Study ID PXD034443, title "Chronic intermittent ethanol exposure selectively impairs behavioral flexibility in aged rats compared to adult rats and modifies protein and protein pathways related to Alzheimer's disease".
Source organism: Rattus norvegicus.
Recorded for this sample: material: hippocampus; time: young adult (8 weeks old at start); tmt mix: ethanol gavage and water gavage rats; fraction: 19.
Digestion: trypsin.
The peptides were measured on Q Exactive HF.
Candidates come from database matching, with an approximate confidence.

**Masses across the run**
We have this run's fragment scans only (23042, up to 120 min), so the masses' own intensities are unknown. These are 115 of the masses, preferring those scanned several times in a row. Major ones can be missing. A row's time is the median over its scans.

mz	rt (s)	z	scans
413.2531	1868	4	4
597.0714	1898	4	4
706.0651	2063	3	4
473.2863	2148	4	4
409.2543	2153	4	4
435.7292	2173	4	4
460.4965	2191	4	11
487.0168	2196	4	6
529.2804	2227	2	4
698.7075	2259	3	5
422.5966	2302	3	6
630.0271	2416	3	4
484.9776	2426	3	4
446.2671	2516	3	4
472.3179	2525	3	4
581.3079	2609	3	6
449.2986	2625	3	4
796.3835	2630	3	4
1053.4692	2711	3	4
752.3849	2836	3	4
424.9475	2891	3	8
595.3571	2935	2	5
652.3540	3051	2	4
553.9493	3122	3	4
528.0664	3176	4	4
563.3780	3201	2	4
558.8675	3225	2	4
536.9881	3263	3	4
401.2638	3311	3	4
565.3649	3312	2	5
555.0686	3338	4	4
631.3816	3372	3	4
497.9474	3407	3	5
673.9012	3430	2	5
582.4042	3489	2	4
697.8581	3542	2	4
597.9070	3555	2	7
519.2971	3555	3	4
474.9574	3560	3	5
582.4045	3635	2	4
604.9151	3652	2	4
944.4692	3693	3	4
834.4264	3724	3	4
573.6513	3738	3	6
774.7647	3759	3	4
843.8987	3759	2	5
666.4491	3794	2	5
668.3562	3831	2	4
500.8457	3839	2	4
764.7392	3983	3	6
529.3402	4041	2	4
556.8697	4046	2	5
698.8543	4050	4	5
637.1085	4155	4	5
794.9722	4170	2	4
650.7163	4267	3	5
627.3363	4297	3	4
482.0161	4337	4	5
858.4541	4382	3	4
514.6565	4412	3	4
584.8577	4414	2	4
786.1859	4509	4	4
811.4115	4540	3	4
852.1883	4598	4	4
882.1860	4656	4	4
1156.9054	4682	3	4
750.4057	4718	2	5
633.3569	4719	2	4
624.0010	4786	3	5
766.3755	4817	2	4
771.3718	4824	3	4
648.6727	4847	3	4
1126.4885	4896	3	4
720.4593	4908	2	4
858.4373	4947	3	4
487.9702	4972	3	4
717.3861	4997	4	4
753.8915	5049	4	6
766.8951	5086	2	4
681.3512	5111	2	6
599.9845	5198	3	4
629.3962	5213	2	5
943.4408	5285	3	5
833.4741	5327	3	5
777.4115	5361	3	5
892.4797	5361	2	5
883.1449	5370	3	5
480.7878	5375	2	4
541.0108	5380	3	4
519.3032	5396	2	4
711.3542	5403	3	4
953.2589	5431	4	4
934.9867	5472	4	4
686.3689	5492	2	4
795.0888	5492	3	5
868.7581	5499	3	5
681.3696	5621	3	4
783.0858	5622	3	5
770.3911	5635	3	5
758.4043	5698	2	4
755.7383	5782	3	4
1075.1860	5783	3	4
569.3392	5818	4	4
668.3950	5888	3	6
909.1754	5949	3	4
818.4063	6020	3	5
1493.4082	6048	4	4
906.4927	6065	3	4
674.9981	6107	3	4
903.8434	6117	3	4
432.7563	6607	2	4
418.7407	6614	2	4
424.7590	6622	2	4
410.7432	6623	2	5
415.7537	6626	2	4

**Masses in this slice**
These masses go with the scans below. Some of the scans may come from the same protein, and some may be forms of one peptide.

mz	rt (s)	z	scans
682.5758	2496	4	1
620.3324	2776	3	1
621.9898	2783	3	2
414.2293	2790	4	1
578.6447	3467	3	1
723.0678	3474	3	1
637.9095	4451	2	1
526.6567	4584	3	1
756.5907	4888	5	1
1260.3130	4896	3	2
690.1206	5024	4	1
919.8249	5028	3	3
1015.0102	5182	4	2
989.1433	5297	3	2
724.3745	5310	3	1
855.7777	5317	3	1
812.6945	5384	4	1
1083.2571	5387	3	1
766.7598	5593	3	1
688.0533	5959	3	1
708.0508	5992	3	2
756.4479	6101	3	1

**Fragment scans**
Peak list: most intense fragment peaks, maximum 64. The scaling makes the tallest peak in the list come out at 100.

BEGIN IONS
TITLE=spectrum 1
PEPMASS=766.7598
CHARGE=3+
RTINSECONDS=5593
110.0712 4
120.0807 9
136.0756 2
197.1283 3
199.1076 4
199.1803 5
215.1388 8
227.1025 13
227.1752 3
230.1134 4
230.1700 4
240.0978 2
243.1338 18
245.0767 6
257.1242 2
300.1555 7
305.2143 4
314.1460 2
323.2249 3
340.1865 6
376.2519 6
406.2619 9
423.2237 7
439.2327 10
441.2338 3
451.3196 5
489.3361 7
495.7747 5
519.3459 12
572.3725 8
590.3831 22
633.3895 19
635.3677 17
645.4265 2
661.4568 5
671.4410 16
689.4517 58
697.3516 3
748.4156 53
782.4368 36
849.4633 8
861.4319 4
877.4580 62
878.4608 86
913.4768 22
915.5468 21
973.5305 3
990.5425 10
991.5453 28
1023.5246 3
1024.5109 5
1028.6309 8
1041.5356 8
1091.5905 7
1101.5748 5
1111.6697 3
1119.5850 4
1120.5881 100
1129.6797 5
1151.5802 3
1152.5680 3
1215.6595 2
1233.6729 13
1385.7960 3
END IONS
Peak labels: no assignments
Ranking: no reliable match

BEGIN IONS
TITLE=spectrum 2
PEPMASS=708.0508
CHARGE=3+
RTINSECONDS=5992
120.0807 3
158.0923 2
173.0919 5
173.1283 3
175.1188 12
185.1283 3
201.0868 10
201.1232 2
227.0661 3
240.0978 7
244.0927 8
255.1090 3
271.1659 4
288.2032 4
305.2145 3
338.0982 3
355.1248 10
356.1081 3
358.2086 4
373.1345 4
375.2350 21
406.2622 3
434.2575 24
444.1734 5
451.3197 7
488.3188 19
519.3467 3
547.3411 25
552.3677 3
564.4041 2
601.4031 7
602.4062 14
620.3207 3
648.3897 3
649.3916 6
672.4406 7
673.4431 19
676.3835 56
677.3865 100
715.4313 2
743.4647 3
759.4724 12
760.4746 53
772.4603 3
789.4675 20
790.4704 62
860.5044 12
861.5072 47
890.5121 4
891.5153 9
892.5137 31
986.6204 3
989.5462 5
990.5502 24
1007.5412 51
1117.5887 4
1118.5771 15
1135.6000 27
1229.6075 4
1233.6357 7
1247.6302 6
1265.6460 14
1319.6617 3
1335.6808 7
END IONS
Peak labels: 175.1188 [y1] | 288.2032 [y2] | 375.2350 [y3] | 488.3188 [y4] | 601.4031 [y5] | 672.4406 [y6] | 759.4724 [y7] | 890.5121 [y8] | 434.2575 [b1] | 547.3411 [b2] | 676.3835 [b3] | 789.4675 [b4] | 860.5044 [b5] | 989.5462 [b6] | 158.0923 [y1-NH3] | 358.2086 [y3-NH3] | 406.2622 [a1] | 519.3467 [a2] | 648.3897 [a3] | 355.1248 [internal-EQD-H2O] | 373.1345 [internal-EQD] | 444.1734 [internal-AEQD] | 305.2145 [tag ion]
Ranking:
* (tmtpro)-EIEIAEQDMSALISLR	0.99
Protein: S-adenosylhomocysteine hydrolase-like protein 1 (Ahcyl1, B5DFN2)

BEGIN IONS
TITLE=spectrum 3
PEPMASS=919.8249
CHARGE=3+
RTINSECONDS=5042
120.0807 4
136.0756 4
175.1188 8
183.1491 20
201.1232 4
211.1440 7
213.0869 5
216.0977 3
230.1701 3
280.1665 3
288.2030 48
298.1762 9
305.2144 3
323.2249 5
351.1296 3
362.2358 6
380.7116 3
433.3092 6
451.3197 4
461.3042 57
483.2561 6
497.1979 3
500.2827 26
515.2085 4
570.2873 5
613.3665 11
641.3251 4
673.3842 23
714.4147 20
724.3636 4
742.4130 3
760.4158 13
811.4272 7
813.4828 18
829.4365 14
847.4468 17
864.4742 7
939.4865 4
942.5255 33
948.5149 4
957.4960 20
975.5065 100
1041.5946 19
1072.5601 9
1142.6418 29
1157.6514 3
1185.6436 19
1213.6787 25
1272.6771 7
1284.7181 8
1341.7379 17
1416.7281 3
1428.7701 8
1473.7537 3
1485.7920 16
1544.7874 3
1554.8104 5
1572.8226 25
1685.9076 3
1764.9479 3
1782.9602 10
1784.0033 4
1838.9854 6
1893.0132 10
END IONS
Peak labels: 175.1188 [y1] | 288.2030 [y2] | 500.2827 [y4] | 613.3665 [y5] | 714.4147 [y6] | 813.4828 [y7] | 942.5255 [y8] | 1041.5946 [y9] | 1142.6418 [y10] | 1213.6787 [y11] | 1284.7181 [y12] | 1341.7379 [y13] | 1428.7701 [y14] | 1485.7920 [y15] | 1572.8226 [y16] | 1685.9076 [y17] | 1782.9602 [y18] | 362.2358 [b1] | 461.3042 [b2] | 673.3842 [b4] | 760.4158 [b5] | 847.4468 [b6] | 975.5065 [b7] | 1072.5601 [b8] | 1185.6436 [b9] | 1272.6771 [b10] | 1416.7281 [b12] | 1473.7537 [b13] | 1544.7874 [b14] | 483.2561 [y4-NH3] | 1554.8104 [y16-H2O] | 1764.9479 [y18-H2O] | 1893.0132 [y19-H2O] | 829.4365 [b6-H2O] | 957.4960 [b7-H2O] | 433.3092 [a2] | 1157.6514 [a9] | 183.1491 [internal-PI-CO] | 201.1232 [internal-IS] | 211.1440 [internal-PI] | 213.0869 [internal-PD] | 216.0977 [internal-SQ] | 280.1665 [internal-PIS-H2O] | 298.1762 [internal-PIS] | 515.2085 [internal-PDSSQ] | 305.2144 [tag ion]
Ranking:
* (tmtpro)-GVPDSSQPISGSGAATVEVTLPDLR	0.99
Protein: Reticulon-3 (Rtn3, Q6RJR6)

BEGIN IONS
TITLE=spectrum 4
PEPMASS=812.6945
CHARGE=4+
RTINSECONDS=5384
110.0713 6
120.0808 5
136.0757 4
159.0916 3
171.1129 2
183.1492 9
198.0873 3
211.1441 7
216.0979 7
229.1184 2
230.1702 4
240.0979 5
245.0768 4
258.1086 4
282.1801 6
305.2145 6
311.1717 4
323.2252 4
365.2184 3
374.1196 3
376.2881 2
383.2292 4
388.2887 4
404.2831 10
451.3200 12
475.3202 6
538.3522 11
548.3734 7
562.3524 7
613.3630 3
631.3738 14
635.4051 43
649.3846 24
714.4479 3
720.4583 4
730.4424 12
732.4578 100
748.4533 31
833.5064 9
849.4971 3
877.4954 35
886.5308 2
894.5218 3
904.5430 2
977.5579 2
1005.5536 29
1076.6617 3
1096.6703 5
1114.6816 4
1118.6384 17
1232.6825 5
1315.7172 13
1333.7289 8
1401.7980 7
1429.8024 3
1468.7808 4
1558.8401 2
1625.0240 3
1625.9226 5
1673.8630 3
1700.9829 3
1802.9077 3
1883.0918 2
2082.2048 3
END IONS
Peak labels: 451.3200 [y1] | 538.3522 [y2] | 635.4051 [y3] | 732.4578 [y4] | 833.5064 [y5] | 904.5430 [y6] | 1114.6816 [y8] | 404.2831 [b1] | 475.3202 [b2] | 562.3524 [b3] | 649.3846 [b4] | 748.4533 [b5] | 877.4954 [b6] | 1005.5536 [b7] | 1118.6384 [b8] | 1232.6825 [b9] | 1333.7289 [b10] | 714.4479 [y4-H2O] | 886.5308 [y6-H2O] | 1096.6703 [y8-H2O] | 613.3630 [y9-NH3^2] | 631.3738 [b4-H2O] | 730.4424 [b5-H2O] | 1315.7172 [b10-H2O] | 1558.8401 [b12-NH3] | 1673.8630 [b13-NH3] | 1802.9077 [b14-NH3] | 376.2881 [a1] | 720.4583 [a5] | 849.4971 [a6] | 977.5579 [a7] | 183.1492 [internal-PL-CO] | 198.0873 [internal-NT-H2O] | 211.1441 [internal-PL] | 216.0979 [internal-NT] | 229.1184 [internal-VE] | 240.0979 [internal-EQ-H2O] | 245.0768 [internal-ED] | 258.1086 [internal-EQ] | 282.1801 [internal-PLA] | 374.1196 [internal-EDE] | 383.2292 [internal-PLAT] | 305.2145 [tag ion]
Ranking:
* (tmtpro)-VASSVEQLNTIEDEVSQPLATPPSK(tmtpro)	0.99
Protein: Phosphatidylinositol transfer protein, membrane-associated 2 (Pitpnm2, A0A8I6AUE0)

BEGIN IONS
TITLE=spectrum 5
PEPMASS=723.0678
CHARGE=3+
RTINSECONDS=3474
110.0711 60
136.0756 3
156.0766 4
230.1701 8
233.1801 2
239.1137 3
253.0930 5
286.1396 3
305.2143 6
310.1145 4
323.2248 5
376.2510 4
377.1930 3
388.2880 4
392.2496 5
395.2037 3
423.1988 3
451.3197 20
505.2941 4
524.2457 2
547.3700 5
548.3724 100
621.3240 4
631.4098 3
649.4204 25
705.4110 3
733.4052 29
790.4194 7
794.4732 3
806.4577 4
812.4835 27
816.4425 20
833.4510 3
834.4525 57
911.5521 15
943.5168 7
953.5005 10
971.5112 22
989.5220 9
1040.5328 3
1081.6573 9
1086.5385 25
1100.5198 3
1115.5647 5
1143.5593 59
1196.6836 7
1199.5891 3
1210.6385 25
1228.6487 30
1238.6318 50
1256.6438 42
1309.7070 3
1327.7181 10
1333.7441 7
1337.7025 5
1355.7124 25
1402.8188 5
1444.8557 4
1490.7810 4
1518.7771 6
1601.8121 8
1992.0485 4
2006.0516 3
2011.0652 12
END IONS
Peak labels: 451.3197 [y1] | 548.3724 [y2] | 649.4204 [y3] | 812.4835 [y4] | 911.5521 [y5] | 1081.6573 [y7] | 1196.6836 [y8] | 1333.7441 [y9] | 376.2510 [b1] | 505.2941 [b2] | 733.4052 [b4] | 834.4525 [b5] | 971.5112 [b6] | 1086.5385 [b7] | 1143.5593 [b8] | 1256.6438 [b9] | 1355.7124 [b10] | 1518.7771 [b11] | 631.4098 [y3-H2O] | 794.4732 [y4-H2O] | 816.4425 [b5-H2O] | 953.5005 [b6-H2O] | 1238.6318 [b9-H2O] | 1337.7025 [b10-H2O] | 1601.8121 [b12-H2O] | 705.4110 [a4] | 806.4577 [a5] | 943.5168 [a6] | 1115.5647 [a8] | 1228.6487 [a9] | 1327.7181 [a10] | 1490.7810 [a11] | 239.1137 [internal-TH] | 253.0930 [internal-HN(deam)] | 286.1396 [internal-N(deam)GI] | 310.1145 [internal-HN(deam)G] | 423.1988 [internal-HN(deam)GI] | 110.0711 [imm. H] | 136.0756 [imm. Y] | 305.2143 [tag ion]
Ranking:
* (tmtpro)-AEDITHN(deam)GIVYTPK(tmtpro)	0.99
Protein: Alpha-1-macroglobulin (A1m, Q63041)

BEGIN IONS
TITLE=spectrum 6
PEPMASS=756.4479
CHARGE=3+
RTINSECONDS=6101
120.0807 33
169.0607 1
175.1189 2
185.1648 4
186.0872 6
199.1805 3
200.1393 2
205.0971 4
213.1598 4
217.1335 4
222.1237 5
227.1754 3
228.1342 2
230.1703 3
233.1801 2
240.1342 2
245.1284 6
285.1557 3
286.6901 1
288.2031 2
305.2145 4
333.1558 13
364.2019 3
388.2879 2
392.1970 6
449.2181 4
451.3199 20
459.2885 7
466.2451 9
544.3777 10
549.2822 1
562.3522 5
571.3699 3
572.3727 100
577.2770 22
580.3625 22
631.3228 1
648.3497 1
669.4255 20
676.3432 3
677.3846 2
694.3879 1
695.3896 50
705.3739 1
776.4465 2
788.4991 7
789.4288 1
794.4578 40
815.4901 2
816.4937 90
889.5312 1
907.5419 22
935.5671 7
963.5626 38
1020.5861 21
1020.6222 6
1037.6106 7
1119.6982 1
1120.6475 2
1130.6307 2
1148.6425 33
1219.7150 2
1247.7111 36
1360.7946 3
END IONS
Peak labels: 451.3199 [y1] | 580.3625 [y2] | 695.3896 [y3] | 794.4578 [y4] | 907.5419 [y5] | 1020.6222 [y6] | 1119.6982 [y7] | 459.2885 [b2] | 572.3727 [b3] | 669.4255 [b4] | 816.4937 [b5] | 963.5626 [b6] | 1020.5861 [b7] | 1148.6425 [b8] | 1247.7111 [b9] | 1360.7946 [b10] | 562.3522 [y2-H2O] | 677.3846 [y3-H2O] | 776.4465 [y4-H2O] | 889.5312 [y5-H2O] | 1130.6307 [b8-H2O] | 544.3777 [a3] | 788.4991 [a5] | 935.5671 [a6] | 1120.6475 [a8] | 1219.7150 [a9] | 185.1648 [internal-VL-CO] | 186.0872 [internal-GQ] | 199.1805 [internal-LL-CO] | 200.1393 [internal-QV-CO] | 205.0971 [internal-FG] | 213.1598 [internal-VL] | 217.1335 [internal-PF-CO] | 227.1754 [internal-LL] | 228.1342 [internal-QV] | 245.1284 [internal-PF] | 285.1557 [internal-GQV] | 333.1558 [internal-FGQ] | 392.1970 [internal-PFF] | 449.2181 [internal-PFFG] | 577.2770 [internal-PFFGQ] | 676.3432 [internal-PFFGQV] | 120.0807 [imm. F] | 305.2145 [tag ion]
Ranking:
* (tmtpro)-PGLPFFGQVLLVDEK(tmtpro)	0.99
Protein: Alpha-1-macroglobulin (A1m, Q63041)

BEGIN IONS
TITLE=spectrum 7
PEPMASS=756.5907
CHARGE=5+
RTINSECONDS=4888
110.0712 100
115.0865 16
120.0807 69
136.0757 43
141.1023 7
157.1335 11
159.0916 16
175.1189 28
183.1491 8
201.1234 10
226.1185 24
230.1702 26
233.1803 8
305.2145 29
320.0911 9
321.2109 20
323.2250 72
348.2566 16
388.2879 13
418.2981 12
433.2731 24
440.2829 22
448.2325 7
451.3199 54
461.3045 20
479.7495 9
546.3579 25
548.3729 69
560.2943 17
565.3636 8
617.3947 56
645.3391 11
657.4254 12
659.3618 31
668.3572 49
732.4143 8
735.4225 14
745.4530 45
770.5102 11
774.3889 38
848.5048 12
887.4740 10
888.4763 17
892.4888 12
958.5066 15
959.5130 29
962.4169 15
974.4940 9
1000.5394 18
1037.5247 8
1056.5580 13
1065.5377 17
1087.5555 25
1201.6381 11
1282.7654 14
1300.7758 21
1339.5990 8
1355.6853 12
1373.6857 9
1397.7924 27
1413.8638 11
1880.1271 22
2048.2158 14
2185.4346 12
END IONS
Peak labels: 451.3199 [y1] | 548.3729 [y2] | 668.3572 [b3] | 1037.5247 [b7] | 110.0712 [imm. H] | 120.0807 [imm. F] | 305.2145 [tag ion]
Ranking:
* (tmtpro)-TFDPQSGPQNSSDILEHTDITTGSDLGIPK(tmtpro)	0.60
* something unlisted	0.40
Protein: Reticulon-3 (Rtn3, Q6RJR6), if the peptide is right
Probable second peptide in the scan: (tmtpro)-QLAQM(ox)GDLEAIDVAQWR (3+, m/z 755.39): 175.1189 [y1] | 546.3579 [b2] | 560.2943 [y4] | 617.3947 [b3] | 659.3618 [y5] | 745.4530 [b4] | 774.3889 [y6] | 887.4740 [y7] | 892.4888 [b5] | 958.5066 [y8] | 1087.5555 [y9]

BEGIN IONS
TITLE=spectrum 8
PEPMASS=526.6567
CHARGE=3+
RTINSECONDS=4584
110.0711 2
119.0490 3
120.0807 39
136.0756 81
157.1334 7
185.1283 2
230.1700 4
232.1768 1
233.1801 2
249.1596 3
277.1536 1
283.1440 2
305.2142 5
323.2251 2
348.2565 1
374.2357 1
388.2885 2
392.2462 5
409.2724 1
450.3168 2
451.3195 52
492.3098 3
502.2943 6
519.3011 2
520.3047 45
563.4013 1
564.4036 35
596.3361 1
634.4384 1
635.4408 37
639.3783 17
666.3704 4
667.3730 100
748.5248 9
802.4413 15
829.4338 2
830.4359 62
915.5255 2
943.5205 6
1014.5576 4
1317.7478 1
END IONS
Peak labels: 451.3195 [y1] | 564.4036 [y2] | 635.4408 [y3] | 748.5248 [y4] | 392.2462 [b1] | 520.3047 [b2] | 667.3730 [b3] | 830.4359 [b4] | 943.5205 [b5] | 1014.5576 [b6] | 502.2943 [b2-H2O] | 492.3098 [a2] | 639.3783 [a3] | 802.4413 [a4] | 915.5255 [a5] | 157.1334 [internal-IA-CO] | 185.1283 [internal-IA] | 249.1596 [internal-YI-CO] | 277.1536 [internal-YI] | 120.0807 [imm. F] | 136.0756 [imm. Y] | 305.2142 [tag ion]
Ranking:
* (tmtpro)-SQFYIALK(tmtpro)	0.99
Protein: RALBP1 associated Eps domain containing 1 (Reps1, A0ABK0LDV5)

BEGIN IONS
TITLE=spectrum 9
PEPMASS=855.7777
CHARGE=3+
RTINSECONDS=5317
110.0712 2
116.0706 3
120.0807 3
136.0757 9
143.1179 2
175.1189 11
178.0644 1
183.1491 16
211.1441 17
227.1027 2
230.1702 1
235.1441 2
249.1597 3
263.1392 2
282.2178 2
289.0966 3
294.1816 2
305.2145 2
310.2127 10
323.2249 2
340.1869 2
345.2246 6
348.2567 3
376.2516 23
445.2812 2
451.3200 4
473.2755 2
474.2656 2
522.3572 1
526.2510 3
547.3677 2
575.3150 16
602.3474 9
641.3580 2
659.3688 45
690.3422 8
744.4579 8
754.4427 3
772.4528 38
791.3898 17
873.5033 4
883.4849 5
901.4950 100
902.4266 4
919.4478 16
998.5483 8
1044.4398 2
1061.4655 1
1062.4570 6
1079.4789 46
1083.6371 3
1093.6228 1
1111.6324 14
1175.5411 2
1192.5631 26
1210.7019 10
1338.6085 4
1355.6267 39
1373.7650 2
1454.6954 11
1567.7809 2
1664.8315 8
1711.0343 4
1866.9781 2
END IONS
Peak labels: 175.1189 [y1] | 345.2246 [y3] | 474.2656 [y4] | 575.3150 [y5] | 690.3422 [y6] | 791.3898 [y7] | 919.4478 [y8] | 1079.4789 [y9] | 1192.5631 [y10] | 1355.6267 [y11] | 1454.6954 [y12] | 1567.7809 [y13] | 1664.8315 [y14] | 376.2516 [b1] | 602.3474 [b3] | 659.3688 [b4] | 772.4528 [b5] | 901.4950 [b6] | 998.5483 [b7] | 1111.6324 [b8] | 1210.7019 [b9] | 1373.7650 [b10] | 902.4266 [y8-NH3] | 1061.4655 [y9-H2O] | 1062.4570 [y9-NH3] | 1175.5411 [y10-NH3] | 1338.6085 [y11-NH3] | 641.3580 [b4-H2O] | 754.4427 [b5-H2O] | 883.4849 [b6-H2O] | 1093.6228 [b8-H2O] | 348.2567 [a1] | 744.4579 [a5] | 873.5033 [a6] | 1083.6371 [a8] | 183.1491 [internal-PL-CO] | 211.1441 [internal-PL] | 227.1027 [internal-PE] | 235.1441 [internal-VY-CO] | 263.1392 [internal-VY] | 289.0966 [internal-C(cam)Q] | 310.2127 [internal-PLV] | 340.1869 [internal-IEP] | 473.2755 [internal-PLVY] | 526.2510 [internal-PEGIE] | 136.0757 [imm. Y] | 305.2145 [tag ion]
Ranking:
* (tmtpro)-APEGIEPLVYLC(cam)QTDTEAVR	0.99
Protein: Rho family-interacting cell polarization regulator 1 (Ripor1, Q4FZU8)

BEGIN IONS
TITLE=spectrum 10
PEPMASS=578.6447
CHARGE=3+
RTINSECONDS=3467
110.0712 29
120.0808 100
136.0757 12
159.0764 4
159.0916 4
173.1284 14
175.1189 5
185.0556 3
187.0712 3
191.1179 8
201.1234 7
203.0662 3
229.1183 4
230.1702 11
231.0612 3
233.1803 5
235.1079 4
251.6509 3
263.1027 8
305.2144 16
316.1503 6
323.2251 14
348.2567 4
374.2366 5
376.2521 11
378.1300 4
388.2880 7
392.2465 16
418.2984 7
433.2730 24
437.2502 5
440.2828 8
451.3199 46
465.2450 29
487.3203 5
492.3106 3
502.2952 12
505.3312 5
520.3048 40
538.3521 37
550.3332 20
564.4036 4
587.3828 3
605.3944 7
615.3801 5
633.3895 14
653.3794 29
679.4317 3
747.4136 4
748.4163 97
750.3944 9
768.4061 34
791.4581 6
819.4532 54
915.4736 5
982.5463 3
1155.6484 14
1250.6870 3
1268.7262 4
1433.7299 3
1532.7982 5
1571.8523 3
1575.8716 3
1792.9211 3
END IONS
Peak labels: 451.3199 [y1] | 538.3521 [y2] | 653.3794 [y3] | 768.4061 [y4] | 915.4736 [y5] | 433.2730 [b1] | 520.3048 [b2] | 633.3895 [b3] | 748.4163 [b4] | 819.4532 [b5] | 750.3944 [y4-H2O] | 502.2952 [b2-H2O] | 615.3801 [b3-H2O] | 492.3106 [a2] | 605.3944 [a3] | 791.4581 [a5] | 159.0764 [internal-DA-CO] | 173.1284 [internal-SL-CO] | 185.0556 [internal-DS-H2O] | 187.0712 [internal-DA] | 201.1234 [internal-SL] | 203.0662 [internal-DS] | 229.1183 [internal-LD] | 231.0612 [internal-DD] | 235.1079 [internal-FD-CO] | 263.1027 [internal-FD] | 316.1503 [internal-SLD] | 378.1300 [internal-FDD] | 120.0808 [imm. F] | 305.2144 [tag ion]
Ranking:
* (tmtpro)-QSLDAFDDSK(tmtpro)	0.99
Protein: Scaffold attachment factor B2 (Safb2, A0A8I6AJV7)

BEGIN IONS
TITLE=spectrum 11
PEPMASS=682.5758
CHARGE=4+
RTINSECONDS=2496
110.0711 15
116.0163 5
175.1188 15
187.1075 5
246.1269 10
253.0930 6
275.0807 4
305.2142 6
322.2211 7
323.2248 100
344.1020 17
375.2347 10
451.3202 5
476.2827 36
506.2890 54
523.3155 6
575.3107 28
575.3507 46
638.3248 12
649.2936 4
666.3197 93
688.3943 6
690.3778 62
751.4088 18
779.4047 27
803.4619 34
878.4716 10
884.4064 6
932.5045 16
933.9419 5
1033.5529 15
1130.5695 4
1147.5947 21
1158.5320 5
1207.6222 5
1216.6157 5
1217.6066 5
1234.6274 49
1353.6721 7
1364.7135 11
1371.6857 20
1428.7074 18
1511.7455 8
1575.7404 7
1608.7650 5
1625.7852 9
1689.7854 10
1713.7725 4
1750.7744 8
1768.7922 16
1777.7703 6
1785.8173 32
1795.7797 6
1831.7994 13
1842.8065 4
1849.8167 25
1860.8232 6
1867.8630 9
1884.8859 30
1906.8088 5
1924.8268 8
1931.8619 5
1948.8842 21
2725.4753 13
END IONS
Peak labels: 175.1188 [y1] | 375.2347 [y3] | 476.2827 [y4] | 575.3507 [y5] | 690.3778 [y6] | 803.4619 [y7] | 932.5045 [y8] | 1033.5529 [y9] | 1147.5947 [y10] | 1234.6274 [y11] | 1371.6857 [y12] | 1428.7074 [y13] | 1575.7404 [y14] | 1689.7854 [y15] | 1849.8167 [y16] | 1948.8842 [y17] | 506.2890 [b2] | 666.3197 [b3] | 779.4047 [b4] | 878.4716 [b5] | 1795.7797 [b13] | 1924.8268 [b14] | 1130.5695 [y10-NH3] | 1216.6157 [y11-H2O] | 1217.6066 [y11-NH3] | 1353.6721 [y12-H2O] | 1511.7455 [y14-CH4SO] | 1625.7852 [y15-CH4SO] | 1785.8173 [y16-CH4SO] | 1831.7994 [y16-H2O] | 1884.8859 [y17-CH4SO] | 1931.8619 [y17-NH3] | 649.2936 [b3-NH3] | 1777.7703 [b13-H2O] | 1860.8232 [b14-CH4SO] | 1906.8088 [b14-H2O] | 638.3248 [a3] | 751.4088 [a4] | 275.0807 [internal-C(cam)N] | 110.0711 [imm. H] | 305.2142 [tag ion]
Ranking:
* (tmtpro)-NSC(cam)IVC(cam)NM(ox)GHSNTEIDVTSLR	0.99
Protein: S-adenosylhomocysteine hydrolase-like protein 1 (Ahcyl1, B5DFN2)

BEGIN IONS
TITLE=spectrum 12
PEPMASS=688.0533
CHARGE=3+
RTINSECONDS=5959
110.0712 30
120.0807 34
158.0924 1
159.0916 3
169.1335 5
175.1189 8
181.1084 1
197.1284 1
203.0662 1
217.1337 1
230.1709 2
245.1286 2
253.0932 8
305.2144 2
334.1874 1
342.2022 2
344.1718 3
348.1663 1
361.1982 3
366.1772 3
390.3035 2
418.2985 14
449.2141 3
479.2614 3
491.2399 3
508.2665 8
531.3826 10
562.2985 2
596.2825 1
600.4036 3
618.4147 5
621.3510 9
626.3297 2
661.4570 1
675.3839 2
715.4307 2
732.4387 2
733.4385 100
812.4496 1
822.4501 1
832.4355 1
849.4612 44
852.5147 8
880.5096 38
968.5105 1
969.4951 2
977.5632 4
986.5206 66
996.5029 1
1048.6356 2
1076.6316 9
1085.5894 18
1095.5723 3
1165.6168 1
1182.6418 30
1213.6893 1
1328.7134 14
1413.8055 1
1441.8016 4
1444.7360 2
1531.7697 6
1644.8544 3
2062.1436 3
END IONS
Peak labels: 175.1189 [y1] | 361.1982 [y2] | 508.2665 [y3] | 621.3510 [y4] | 849.4612 [y6] | 986.5206 [y7] | 1085.5894 [y8] | 1182.6418 [y9] | 1444.7360 [y11] | 1531.7697 [y12] | 1644.8544 [y13] | 418.2985 [b1] | 531.3826 [b2] | 618.4147 [b3] | 733.4385 [b4] | 880.5096 [b5] | 977.5632 [b6] | 1076.6316 [b7] | 1213.6893 [b8] | 1328.7134 [b9] | 1441.8016 [b10] | 158.0924 [y1-NH3] | 344.1718 [y2-NH3] | 491.2399 [y3-NH3] | 832.4355 [y6-NH3] | 968.5105 [y7-H2O] | 969.4951 [y7-NH3] | 1165.6168 [y9-NH3] | 600.4036 [b3-H2O] | 715.4307 [b4-H2O] | 390.3035 [a1] | 852.5147 [a5] | 1048.6356 [a7] | 1413.8055 [a10] | 2062.1436 [p] | 169.1335 [internal-PV-CO] | 197.1284 [internal-PV] | 203.0662 [internal-SD] | 217.1337 [internal-FP-CO] | 245.1286 [internal-FP] | 253.0932 [internal-HD] | 334.1874 [internal-PVH] | 342.2022 [internal-DLI] | 366.1772 [internal-HDL] | 449.2141 [internal-PVHD] | 479.2614 [internal-HDLI] | 562.2985 [internal-PVHDL] | 675.3839 [internal-PVHDLI] | 110.0712 [imm. H] | 120.0807 [imm. F] | 159.0916 [imm. W] | 305.2144 [tag ion]
Ranking:
* (tmtpro)-LLSDFPVHDLIFWR	0.99
Protein: Reticulon-3 (Rtn3, Q6RJR6)

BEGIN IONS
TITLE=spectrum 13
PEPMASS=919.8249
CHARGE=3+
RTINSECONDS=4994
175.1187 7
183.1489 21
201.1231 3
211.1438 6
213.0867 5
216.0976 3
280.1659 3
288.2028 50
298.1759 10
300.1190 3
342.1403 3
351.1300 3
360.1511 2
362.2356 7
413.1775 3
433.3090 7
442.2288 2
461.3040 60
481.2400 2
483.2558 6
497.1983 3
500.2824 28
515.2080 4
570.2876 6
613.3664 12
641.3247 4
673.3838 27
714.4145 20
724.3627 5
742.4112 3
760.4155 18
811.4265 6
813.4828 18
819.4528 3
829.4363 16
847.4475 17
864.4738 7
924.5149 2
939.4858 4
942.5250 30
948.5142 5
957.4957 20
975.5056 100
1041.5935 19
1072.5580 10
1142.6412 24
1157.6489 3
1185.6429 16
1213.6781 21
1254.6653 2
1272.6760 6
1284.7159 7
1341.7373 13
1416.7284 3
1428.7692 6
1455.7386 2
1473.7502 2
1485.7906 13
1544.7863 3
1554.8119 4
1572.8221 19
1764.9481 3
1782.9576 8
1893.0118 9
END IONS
Same precursor as scan 3. Shared peaks include that scan's y10, y11, y12, y13, y14, y15, y16 and y18.
Peak labels: 175.1187 [y1] | 288.2028 [y2] | 500.2824 [y4] | 613.3664 [y5] | 714.4145 [y6] | 813.4828 [y7] | 942.5250 [y8] | 1041.5935 [y9] | 1142.6412 [y10] | 1213.6781 [y11] | 1284.7159 [y12] | 1341.7373 [y13] | 1428.7692 [y14] | 1485.7906 [y15] | 1572.8221 [y16] | 1782.9576 [y18] | 362.2356 [b1] | 461.3040 [b2] | 673.3838 [b4] | 760.4155 [b5] | 847.4475 [b6] | 975.5056 [b7] | 1072.5580 [b8] | 1185.6429 [b9] | 1272.6760 [b10] | 1416.7284 [b12] | 1473.7502 [b13] | 1544.7863 [b14] | 483.2558 [y4-NH3] | 924.5149 [y8-H2O] | 1554.8119 [y16-H2O] | 1764.9481 [y18-H2O] | 1893.0118 [y19-H2O] | 742.4112 [b5-H2O] | 829.4363 [b6-H2O] | 957.4957 [b7-H2O] | 1254.6653 [b10-H2O] | 1455.7386 [b13-H2O] | 433.3090 [a2] | 819.4528 [a6] | 1157.6489 [a9] | 183.1489 [internal-PI-CO] | 201.1231 [internal-IS] | 211.1438 [internal-PI] | 213.0867 [internal-PD] | 216.0976 [internal-SQ] | 280.1659 [internal-PIS-H2O] | 298.1759 [internal-PIS] | 300.1190 [internal-PDS] | 442.2288 [internal-PISGS] | 515.2080 [internal-PDSSQ]
Ranking:
* (tmtpro)-GVPDSSQPISGSGAATVEVTLPDLR	0.99
Protein: Reticulon-3 (Rtn3, Q6RJR6)

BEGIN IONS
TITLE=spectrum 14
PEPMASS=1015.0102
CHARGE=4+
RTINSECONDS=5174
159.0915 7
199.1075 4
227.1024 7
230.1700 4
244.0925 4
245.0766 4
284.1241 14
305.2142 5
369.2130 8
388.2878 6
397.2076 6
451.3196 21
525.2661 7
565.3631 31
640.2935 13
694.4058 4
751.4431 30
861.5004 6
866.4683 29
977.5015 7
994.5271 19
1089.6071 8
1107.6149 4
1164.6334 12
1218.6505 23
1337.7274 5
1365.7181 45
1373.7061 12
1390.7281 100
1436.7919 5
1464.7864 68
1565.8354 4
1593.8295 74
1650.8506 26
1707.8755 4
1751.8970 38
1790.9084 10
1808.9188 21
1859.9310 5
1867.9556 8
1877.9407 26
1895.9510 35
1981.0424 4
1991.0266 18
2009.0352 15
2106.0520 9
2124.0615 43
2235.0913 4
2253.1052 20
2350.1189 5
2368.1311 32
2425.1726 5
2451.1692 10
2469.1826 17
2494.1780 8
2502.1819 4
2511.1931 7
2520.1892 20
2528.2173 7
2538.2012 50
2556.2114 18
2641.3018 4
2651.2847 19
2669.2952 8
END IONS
Peak labels: no assignments
Ranking: unidentified

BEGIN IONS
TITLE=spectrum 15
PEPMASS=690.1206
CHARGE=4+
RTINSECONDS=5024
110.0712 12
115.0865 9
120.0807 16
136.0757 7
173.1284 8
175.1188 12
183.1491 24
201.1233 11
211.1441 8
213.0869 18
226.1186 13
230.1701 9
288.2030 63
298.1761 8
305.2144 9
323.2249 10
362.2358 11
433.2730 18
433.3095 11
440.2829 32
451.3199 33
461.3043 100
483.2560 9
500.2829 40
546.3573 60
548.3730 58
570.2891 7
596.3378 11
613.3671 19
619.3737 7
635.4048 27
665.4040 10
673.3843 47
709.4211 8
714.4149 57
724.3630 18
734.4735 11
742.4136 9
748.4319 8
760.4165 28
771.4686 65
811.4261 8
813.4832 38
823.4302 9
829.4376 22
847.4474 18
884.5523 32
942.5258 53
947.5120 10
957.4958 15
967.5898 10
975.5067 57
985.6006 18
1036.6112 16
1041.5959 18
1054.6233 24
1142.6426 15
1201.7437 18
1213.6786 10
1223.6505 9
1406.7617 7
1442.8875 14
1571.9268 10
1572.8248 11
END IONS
Same neutral mass as scan 3, at another charge and at about the same time. Shared peaks include that scan's y5, y6, y7, y8, y9, y10, y11 and y16.
Peak labels: 175.1188 [y1] | 288.2030 [y2] | 500.2829 [y4] | 613.3671 [y5] | 714.4149 [y6] | 813.4832 [y7] | 942.5258 [y8] | 1041.5959 [y9] | 1142.6426 [y10] | 1213.6786 [y11] | 1572.8248 [y16] | 362.2358 [b1] | 461.3043 [b2] | 673.3843 [b4] | 760.4165 [b5] | 847.4474 [b6] | 975.5067 [b7] | 483.2560 [y4-NH3] | 596.3378 [y5-NH3] | 829.4376 [b6-H2O] | 957.4958 [b7-H2O] | 433.3095 [a2] | 947.5120 [a7] | 173.1284 [internal-IS-CO] | 183.1491 [internal-PI-CO] | 201.1233 [internal-IS] | 211.1441 [internal-PI] | 213.0869 [internal-PD] | 226.1186 [internal-QP] | 298.1761 [internal-PIS] | 305.2144 [tag ion]
Ranking:
* (tmtpro)-GVPDSSQPISGSGAATVEVTLPDLR	0.99
Protein: Reticulon-3 (Rtn3, Q6RJR6)

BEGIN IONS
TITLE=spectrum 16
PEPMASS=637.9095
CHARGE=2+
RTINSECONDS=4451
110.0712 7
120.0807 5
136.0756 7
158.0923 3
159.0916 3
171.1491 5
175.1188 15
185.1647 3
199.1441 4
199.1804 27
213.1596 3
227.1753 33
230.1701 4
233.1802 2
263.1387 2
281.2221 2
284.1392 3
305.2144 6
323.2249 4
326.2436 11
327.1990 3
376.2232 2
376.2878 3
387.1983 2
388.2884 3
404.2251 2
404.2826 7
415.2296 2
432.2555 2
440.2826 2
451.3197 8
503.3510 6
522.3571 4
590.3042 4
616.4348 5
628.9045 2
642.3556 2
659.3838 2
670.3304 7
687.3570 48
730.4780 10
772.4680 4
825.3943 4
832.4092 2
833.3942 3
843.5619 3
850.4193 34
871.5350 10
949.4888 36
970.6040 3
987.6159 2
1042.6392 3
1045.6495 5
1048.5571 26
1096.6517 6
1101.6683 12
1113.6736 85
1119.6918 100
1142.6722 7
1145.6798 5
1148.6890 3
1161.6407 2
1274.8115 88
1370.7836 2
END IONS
Peak labels: 175.1188 [y1] | 432.2555 [y4] | 659.3838 [y6] | 772.4680 [y7] | 871.5350 [y8] | 404.2826 [b1] | 503.3510 [b2] | 616.4348 [b3] | 730.4780 [b4] | 843.5619 [b5] | 987.6159 [b7] | 158.0923 [y1-NH3] | 415.2296 [y4-NH3] | 642.3556 [y6-NH3] | 376.2878 [a1] | 628.9045 [p-H2O^2] | 1274.8115 [p] | 305.2144 [tag ion]
Ranking:
* (tmtpro)-VVINISGLR	0.90
Protein: Potassium voltage-gated channel subfamily A member 1 (Kcna1, P10499) (or a close relative)

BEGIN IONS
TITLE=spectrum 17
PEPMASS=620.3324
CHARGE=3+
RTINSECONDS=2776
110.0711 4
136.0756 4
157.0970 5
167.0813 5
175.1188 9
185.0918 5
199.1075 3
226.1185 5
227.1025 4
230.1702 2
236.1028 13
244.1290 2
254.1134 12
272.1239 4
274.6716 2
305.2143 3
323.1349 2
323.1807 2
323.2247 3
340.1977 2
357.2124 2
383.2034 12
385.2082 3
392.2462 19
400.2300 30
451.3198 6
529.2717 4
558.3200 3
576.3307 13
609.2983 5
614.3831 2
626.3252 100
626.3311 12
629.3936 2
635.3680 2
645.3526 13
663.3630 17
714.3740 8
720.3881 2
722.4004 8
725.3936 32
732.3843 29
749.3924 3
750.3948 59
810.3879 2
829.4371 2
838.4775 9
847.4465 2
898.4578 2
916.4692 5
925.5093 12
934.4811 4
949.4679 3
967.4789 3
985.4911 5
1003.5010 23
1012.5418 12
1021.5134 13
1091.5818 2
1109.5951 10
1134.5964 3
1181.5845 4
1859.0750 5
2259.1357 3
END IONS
Peak labels: 175.1188 [y1] | 400.2300 [y3] | 529.2717 [y4] | 626.3252 [y5] | 725.3936 [y6] | 838.4775 [y7] | 925.5093 [y8] | 1012.5418 [y9] | 1109.5951 [y10] | 392.2462 [b1] | 576.3307 [b3] | 663.3630 [b4] | 750.3948 [b5] | 847.4465 [b6] | 934.4811 [b7] | 1021.5134 [b8] | 1134.5964 [b9] | 383.2034 [y3-NH3] | 609.2983 [y5-NH3] | 1091.5818 [y10-H2O] | 558.3200 [b3-H2O] | 645.3526 [b4-H2O] | 732.3843 [b5-H2O] | 829.4371 [b6-H2O] | 916.4692 [b7-H2O] | 1003.5010 [b8-H2O] | 635.3680 [a4] | 722.4004 [a5] | 157.0970 [internal-PS-CO] | 167.0813 [internal-PS-H2O] | 185.0918 [internal-PS] | 199.1075 [internal-PE-CO] | 226.1185 [internal-PQ] | 227.1025 [internal-PE] | 254.1134 [internal-PSS-H2O] | 272.1239 [internal-PSS] | 385.2082 [internal-PSSI] | 305.2143 [tag ion]
Ranking:
* (tmtpro)-SPSSSPSSIVPEPQR	0.99
Protein: Rho family-interacting cell polarization regulator 1 (Ripor1, Q4FZU8)

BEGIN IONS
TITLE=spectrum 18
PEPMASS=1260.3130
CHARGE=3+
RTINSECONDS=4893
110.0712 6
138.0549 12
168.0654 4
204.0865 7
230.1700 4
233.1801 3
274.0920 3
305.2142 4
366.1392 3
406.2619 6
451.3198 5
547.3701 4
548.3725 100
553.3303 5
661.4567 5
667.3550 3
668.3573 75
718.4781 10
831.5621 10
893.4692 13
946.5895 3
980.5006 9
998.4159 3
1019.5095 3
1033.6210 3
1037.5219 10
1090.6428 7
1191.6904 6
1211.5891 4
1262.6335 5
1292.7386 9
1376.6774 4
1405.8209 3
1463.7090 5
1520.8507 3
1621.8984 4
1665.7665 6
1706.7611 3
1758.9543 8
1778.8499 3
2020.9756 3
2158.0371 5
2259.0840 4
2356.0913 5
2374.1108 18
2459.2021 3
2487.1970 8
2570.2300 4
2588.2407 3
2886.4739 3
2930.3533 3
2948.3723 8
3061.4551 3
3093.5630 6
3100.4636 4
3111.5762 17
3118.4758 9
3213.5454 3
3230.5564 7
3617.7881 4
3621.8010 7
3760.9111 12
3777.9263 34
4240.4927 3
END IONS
Peak labels: 451.3198 [y1] | 548.3725 [y2] | 661.4567 [y3] | 718.4781 [y4] | 831.5621 [y5] | 946.5895 [y6] | 1033.6210 [y7] | 1090.6428 [y8] | 1191.6904 [y9] | 1292.7386 [y10] | 1405.8209 [y11] | 1520.8507 [y12] | 1621.8984 [y13] | 1758.9543 [y14] | 2886.4739 [y25] | 3111.5762 [y27] | 406.2619 [b1] | 553.3303 [b2] | 668.3573 [b3] | 893.4692 [b5] | 980.5006 [b6] | 1037.5219 [b7] | 1262.6335 [b9] | 1376.6774 [b10] | 1463.7090 [b11] | 1665.7665 [b13] | 1778.8499 [b14] | 2020.9756 [b16] | 2158.0371 [b17] | 2259.0840 [b18] | 2374.1108 [b19] | 2487.1970 [b20] | 2588.2407 [b21] | 2948.3723 [b25] | 3061.4551 [b26] | 3118.4758 [b27] | 3093.5630 [y27-H2O] | 1019.5095 [b7-H2O] | 2356.0913 [b19-H2O] | 2570.2300 [b21-H2O] | 2930.3533 [b25-H2O] | 3100.4636 [b27-H2O] | 3213.5454 [b28-H2O] | 2459.2021 [a20] | 110.0712 [imm. H] | 305.2142 [tag ion]
Ranking:
* (tmtpro)-TFDPQSGPQNSSDILEHTDITTGSDLGIPK(tmtpro)	0.99
Protein: Reticulon-3 (Rtn3, Q6RJR6)

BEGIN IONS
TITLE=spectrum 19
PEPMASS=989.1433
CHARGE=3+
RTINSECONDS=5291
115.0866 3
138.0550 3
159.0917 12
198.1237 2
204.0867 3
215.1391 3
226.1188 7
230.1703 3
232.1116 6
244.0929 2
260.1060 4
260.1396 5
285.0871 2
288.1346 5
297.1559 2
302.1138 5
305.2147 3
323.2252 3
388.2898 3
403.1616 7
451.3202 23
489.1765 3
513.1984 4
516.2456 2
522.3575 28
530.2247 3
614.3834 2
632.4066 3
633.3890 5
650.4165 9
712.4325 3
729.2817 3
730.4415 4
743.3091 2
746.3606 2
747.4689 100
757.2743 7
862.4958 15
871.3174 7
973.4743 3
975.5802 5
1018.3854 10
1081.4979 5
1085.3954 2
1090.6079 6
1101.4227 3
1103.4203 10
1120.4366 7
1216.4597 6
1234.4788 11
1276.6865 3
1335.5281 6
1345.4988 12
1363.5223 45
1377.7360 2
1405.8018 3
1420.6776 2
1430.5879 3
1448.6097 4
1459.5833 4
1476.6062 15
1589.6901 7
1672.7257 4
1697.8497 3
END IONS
Peak labels: 451.3202 [y1] | 522.3575 [y2] | 650.4165 [y3] | 747.4689 [y4] | 862.4958 [y5] | 975.5802 [y6] | 1090.6079 [y7] | 1276.6865 [y8] | 1377.7360 [y9] | 260.1060 [b2] | 489.1765 [b4] | 757.2743 [b6] | 871.3174 [b7] | 1018.3854 [b8] | 632.4066 [y3-H2O] | 633.3890 [y3-NH3] | 730.4415 [y4-NH3] | 1101.4227 [b9-H2O] | 1216.4597 [b10-NH3] | 1345.4988 [b11-NH3] | 232.1116 [a2] | 729.2817 [a6] | 198.1237 [internal-PQ-CO] | 215.1391 [internal-LT] | 226.1188 [internal-PQ] | 244.0929 [internal-NE] | 260.1396 [internal-TW-CO] | 288.1346 [internal-TW] | 297.1559 [internal-PQA] | 302.1138 [internal-WD] | 403.1616 [internal-TWD] | 516.2456 [internal-LTWD] | 530.2247 [internal-WDLD] | 159.0917 [imm. W] | 305.2147 [tag ion]
Ranking:
* C(cam)VNDMHNFTNEILTWDLDPQAK(tmtpro)	0.99
Protein: Reticulon-3 (Rtn3, Q6RJR6)

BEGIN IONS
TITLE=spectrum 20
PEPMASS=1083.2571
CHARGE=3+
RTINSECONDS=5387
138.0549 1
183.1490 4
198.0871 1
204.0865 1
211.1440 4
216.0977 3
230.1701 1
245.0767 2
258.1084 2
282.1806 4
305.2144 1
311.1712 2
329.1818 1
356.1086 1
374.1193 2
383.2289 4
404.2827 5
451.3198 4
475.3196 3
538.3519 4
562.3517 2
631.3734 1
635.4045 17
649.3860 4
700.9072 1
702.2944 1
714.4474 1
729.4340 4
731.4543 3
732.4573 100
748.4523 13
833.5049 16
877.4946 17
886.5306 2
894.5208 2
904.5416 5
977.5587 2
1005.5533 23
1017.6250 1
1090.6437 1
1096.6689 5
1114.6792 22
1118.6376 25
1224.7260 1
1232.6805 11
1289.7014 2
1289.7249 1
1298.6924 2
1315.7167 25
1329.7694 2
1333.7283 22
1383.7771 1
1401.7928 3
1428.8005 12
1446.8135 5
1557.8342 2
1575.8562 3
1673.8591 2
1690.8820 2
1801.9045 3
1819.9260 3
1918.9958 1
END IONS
The same neutral mass as scan 4, in a different charge state and at about the same time. Shared peaks include that scan's b10, y1, y2, y3, y4, y5, y6 and y8.
Peak labels: 451.3198 [y1] | 538.3519 [y2] | 635.4045 [y3] | 732.4573 [y4] | 833.5049 [y5] | 904.5416 [y6] | 1017.6250 [y7] | 1114.6792 [y8] | 1329.7694 [y10] | 404.2827 [b1] | 475.3196 [b2] | 562.3517 [b3] | 649.3860 [b4] | 748.4523 [b5] | 877.4946 [b6] | 1005.5533 [b7] | 1118.6376 [b8] | 1232.6805 [b9] | 1333.7283 [b10] | 1446.8135 [b11] | 1575.8562 [b12] | 1690.8820 [b13] | 1819.9260 [b14] | 1918.9958 [b15] | 714.4474 [y4-H2O] | 886.5306 [y6-H2O] | 1096.6689 [y8-H2O] | 1224.7260 [y9-H2O] | 631.3734 [b4-H2O] | 1315.7167 [b10-H2O] | 1428.8005 [b11-H2O] | 1557.8342 [b12-H2O] | 1673.8591 [b13-NH3] | 1801.9045 [b14-H2O] | 977.5587 [a7] | 1090.6437 [a8] | 183.1490 [internal-PL-CO] | 198.0871 [internal-NT-H2O] | 211.1440 [internal-PL] | 216.0977 [internal-NT] | 245.0767 [internal-ED] | 258.1084 [internal-EQ] | 282.1806 [internal-PLA] | 311.1712 [internal-LNT-H2O] | 329.1818 [internal-LNT] | 356.1086 [internal-EDE-H2O] | 374.1193 [internal-EDE] | 383.2289 [internal-PLAT] | 305.2144 [tag ion]
Ranking:
* (tmtpro)-VASSVEQLNTIEDEVSQPLATPPSK(tmtpro)	0.99
Protein: Phosphatidylinositol transfer protein, membrane-associated 2 (Pitpnm2, A0A8I6AUE0)

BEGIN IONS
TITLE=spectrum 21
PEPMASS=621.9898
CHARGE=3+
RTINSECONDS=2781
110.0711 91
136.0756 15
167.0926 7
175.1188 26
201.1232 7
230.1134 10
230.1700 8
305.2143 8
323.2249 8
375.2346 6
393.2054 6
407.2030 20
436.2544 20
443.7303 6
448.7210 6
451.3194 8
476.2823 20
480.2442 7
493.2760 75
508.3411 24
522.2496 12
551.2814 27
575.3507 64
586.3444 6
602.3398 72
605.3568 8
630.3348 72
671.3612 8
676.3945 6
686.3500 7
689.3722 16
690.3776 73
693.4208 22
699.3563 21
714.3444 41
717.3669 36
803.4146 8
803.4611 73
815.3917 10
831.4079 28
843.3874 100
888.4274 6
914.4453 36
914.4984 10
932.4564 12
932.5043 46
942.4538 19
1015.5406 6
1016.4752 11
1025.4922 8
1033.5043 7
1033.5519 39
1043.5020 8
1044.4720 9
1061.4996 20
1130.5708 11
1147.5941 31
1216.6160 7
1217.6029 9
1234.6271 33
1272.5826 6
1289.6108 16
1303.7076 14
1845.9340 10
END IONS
Relative to scan 11, the neutral mass is about 863.33 Da lighter. Recurring here: scan 11's y4, y5, y6, y7, y8, y9, y10 and y11. Shifted by that mass: that scan's b13 to 932.4564 (b6 here), b14 to 1061.4996 (b7 here).
Peak labels: 175.1188 [y1] | 375.2346 [y3] | 476.2823 [y4] | 575.3507 [y5] | 690.3776 [y6] | 803.4611 [y7] | 932.5043 [y8] | 1033.5519 [y9] | 1147.5941 [y10] | 1234.6271 [y11] | 686.3500 [y12^2] | 436.2544 [b1] | 493.2760 [b2] | 630.3348 [b3] | 717.3669 [b4] | 831.4079 [b5] | 932.4564 [b6] | 1061.4996 [b7] | 1289.6108 [b9] | 914.4984 [y8-H2O] | 1015.5406 [y9-H2O] | 1130.5708 [y10-NH3] | 1216.6160 [y11-H2O] | 1217.6029 [y11-NH3] | 699.3563 [b4-H2O] | 407.2030 [b5-H2O^2] | 914.4453 [b6-H2O] | 1044.4720 [b7-NH3] | 522.2496 [b7-H2O^2] | 1272.5826 [b9-NH3] | 602.3398 [a3] | 689.3722 [a4] | 803.4146 [a5] | 1033.5043 [a7] | 201.1232 [internal-VT] | 110.0711 [imm. H] | 305.2143 [tag ion]
Ranking:
* (tmtpro)-MGHSNTEIDVTSLR	0.99
Protein: S-adenosylhomocysteine hydrolase-like protein 1 (Ahcyl1, B5DFN2)

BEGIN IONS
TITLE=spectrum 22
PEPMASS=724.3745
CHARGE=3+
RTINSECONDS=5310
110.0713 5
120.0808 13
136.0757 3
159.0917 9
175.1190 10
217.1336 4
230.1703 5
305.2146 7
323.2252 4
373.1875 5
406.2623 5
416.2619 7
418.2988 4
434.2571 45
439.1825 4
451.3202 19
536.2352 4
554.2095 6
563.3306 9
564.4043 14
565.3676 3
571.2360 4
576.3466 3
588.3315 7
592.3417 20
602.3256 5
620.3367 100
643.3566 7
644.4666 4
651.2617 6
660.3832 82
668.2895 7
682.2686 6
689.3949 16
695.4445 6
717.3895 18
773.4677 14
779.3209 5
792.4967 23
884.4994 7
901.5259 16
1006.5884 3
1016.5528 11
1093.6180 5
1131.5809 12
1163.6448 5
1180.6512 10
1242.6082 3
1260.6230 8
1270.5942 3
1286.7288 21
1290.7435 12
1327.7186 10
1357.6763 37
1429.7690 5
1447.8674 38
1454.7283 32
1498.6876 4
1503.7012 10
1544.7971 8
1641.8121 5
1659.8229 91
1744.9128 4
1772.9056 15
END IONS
Peak labels: 175.1190 [y1] | 416.2619 [y4] | 563.3306 [y5] | 660.3832 [y6] | 773.4677 [y7] | 901.5259 [y8] | 1016.5528 [y9] | 1131.5809 [y10] | 1260.6230 [y11] | 1357.6763 [y12] | 1454.7283 [y13] | 434.2571 [b1] | 620.3367 [b2] | 717.3895 [b3] | 1270.5942 [b8] | 643.3566 [y6-NH3] | 884.4994 [y8-NH3] | 1242.6082 [y11-H2O] | 602.3256 [b2-H2O] | 406.2623 [a1] | 592.3417 [a2] | 689.3949 [a3] | 373.1875 [internal-PFGA] | 439.1825 [internal-PPED] | 536.2352 [internal-PPPED] | 554.2095 [internal-PPEDD] | 651.2617 [internal-PPPEDD] | 682.2686 [internal-PPEDDQ] | 120.0808 [imm. F] | 159.0917 [imm. W] | 305.2146 [tag ion]
Ranking:
* (tmtpro)-EWPPPEDDQLPFGALR	0.99
Protein: Exonuclease 3'-5' domain-containing protein 2 (Exd2, B2GUW4)

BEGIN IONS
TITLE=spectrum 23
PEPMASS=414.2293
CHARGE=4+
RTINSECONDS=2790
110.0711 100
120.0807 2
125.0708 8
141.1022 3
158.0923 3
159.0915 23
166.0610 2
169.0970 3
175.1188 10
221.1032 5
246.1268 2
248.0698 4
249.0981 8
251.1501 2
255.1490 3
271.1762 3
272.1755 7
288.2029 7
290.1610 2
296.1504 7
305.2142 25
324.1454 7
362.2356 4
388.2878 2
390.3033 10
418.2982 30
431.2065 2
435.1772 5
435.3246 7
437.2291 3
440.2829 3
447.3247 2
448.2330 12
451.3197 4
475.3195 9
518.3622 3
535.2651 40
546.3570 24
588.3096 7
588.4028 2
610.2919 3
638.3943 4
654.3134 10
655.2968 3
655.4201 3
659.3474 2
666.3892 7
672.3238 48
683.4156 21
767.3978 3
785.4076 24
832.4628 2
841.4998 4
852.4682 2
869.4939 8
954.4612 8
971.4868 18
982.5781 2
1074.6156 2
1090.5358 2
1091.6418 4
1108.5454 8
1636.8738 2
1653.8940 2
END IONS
Peak labels: 175.1188 [y1] | 288.2029 [y2] | 448.2330 [y3] | 535.2651 [y4] | 672.3238 [y5] | 785.4076 [y6] | 971.4868 [y7] | 1108.5454 [y8] | 418.2982 [b1] | 546.3570 [b2] | 683.4156 [b3] | 869.4939 [b4] | 982.5781 [b5] | 158.0923 [y1-NH3] | 271.1762 [y2-NH3] | 431.2065 [y3-NH3] | 654.3134 [y5-H2O] | 655.2968 [y5-NH3] | 767.3978 [y6-H2O] | 954.4612 [y7-NH3] | 1090.5358 [y8-H2O] | 610.2919 [y9-NH3^2] | 666.3892 [b3-NH3] | 852.4682 [b4-NH3] | 390.3033 [a1] | 518.3622 [a2] | 655.4201 [a3] | 841.4998 [a4] | 1653.8940 [p] | 248.0698 [internal-SC(cam)] | 251.1501 [internal-IH] | 296.1504 [internal-HW-CO] | 324.1454 [internal-HW] | 437.2291 [internal-HWI] | 110.0711 [imm. H] | 159.0915 [imm. W] | 305.2142 [tag ion]
Ranking:
* (tmtpro)-LQHWIHSC(cam)LR	0.99
Protein: 1-phosphatidylinositol 4,5-bisphosphate phosphodiesterase delta-1 (Plcd1, P10688)

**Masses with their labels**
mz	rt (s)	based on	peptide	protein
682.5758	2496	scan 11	(tmtpro)-NSC(cam)IVC(cam)NM(ox)GHSNTEIDVTSLR	Ahcyl1
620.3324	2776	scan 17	(tmtpro)-SPSSSPSSIVPEPQR	Ripor1
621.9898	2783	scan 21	(tmtpro)-MGHSNTEIDVTSLR	Ahcyl1
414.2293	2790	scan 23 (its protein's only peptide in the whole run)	(tmtpro)-LQHWIHSC(cam)LR	Plcd1 (rests on one peptide)
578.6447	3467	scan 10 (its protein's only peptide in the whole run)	(tmtpro)-QSLDAFDDSK(tmtpro)	Safb2 (rests on one peptide)
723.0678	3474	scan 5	(tmtpro)-AEDITHN(deam)GIVYTPK(tmtpro)	A1m
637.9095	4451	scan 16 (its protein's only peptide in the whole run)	(tmtpro)-VVINISGLR	Kcna1 (or a close relative) (rests on one peptide)
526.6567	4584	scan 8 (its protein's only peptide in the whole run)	(tmtpro)-SQFYIALK(tmtpro)	Reps1 (rests on one peptide)
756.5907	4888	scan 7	(tmtpro)-TFDPQSGPQNSSDILEHTDITTGSDLGIPK(tmtpro) (uncertain)	Rtn3, if the peptide is right
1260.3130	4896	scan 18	(tmtpro)-TFDPQSGPQNSSDILEHTDITTGSDLGIPK(tmtpro)	Rtn3
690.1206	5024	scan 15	(tmtpro)-GVPDSSQPISGSGAATVEVTLPDLR	Rtn3
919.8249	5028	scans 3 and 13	(tmtpro)-GVPDSSQPISGSGAATVEVTLPDLR	Rtn3
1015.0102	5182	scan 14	unknown	-
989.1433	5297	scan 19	C(cam)VNDMHNFTNEILTWDLDPQAK(tmtpro)	Rtn3
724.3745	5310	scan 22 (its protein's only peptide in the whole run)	(tmtpro)-EWPPPEDDQLPFGALR	Exd2 (rests on one peptide)
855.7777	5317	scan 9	(tmtpro)-APEGIEPLVYLC(cam)QTDTEAVR	Ripor1
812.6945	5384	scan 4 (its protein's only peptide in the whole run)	(tmtpro)-VASSVEQLNTIEDEVSQPLATPPSK(tmtpro)	Pitpnm2 (rests on one peptide)
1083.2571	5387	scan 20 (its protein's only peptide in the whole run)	(tmtpro)-VASSVEQLNTIEDEVSQPLATPPSK(tmtpro)	Pitpnm2 (rests on one peptide)
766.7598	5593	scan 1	unknown	-
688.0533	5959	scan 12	(tmtpro)-LLSDFPVHDLIFWR	Rtn3
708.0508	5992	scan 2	(tmtpro)-EIEIAEQDMSALISLR	Ahcyl1
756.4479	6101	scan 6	(tmtpro)-PGLPFFGQVLLVDEK(tmtpro)	A1m

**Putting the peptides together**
- Scans 2, 11 and 21: 3 peptides of S-adenosylhomocysteine hydrolase-like protein 1 (Ahcyl1, B5DFN2). These scans cover residues 72-87 and 343-363 of its 483 residues.
- Scans 3, 12, 13, 15, 18 and 19: 4 peptides of Reticulon-3 (Rtn3, Q6RJR6). These scans cover residues 294-315, 394-418, 687-716 and 746-759 of its 940 residues. Scan 7 may belong here too.
- Scans 5 and 6: 2 peptides of Alpha-1-macroglobulin (A1m, Q63041). These scans cover residues 360-374 and 645-658 of its 1500 residues.
- Scans 9 and 17: 2 peptides of Rho family-interacting cell polarization regulator 1 (Ripor1, Q4FZU8). These scans cover residues 749-763 and 1156-1175 of its 1217 residues.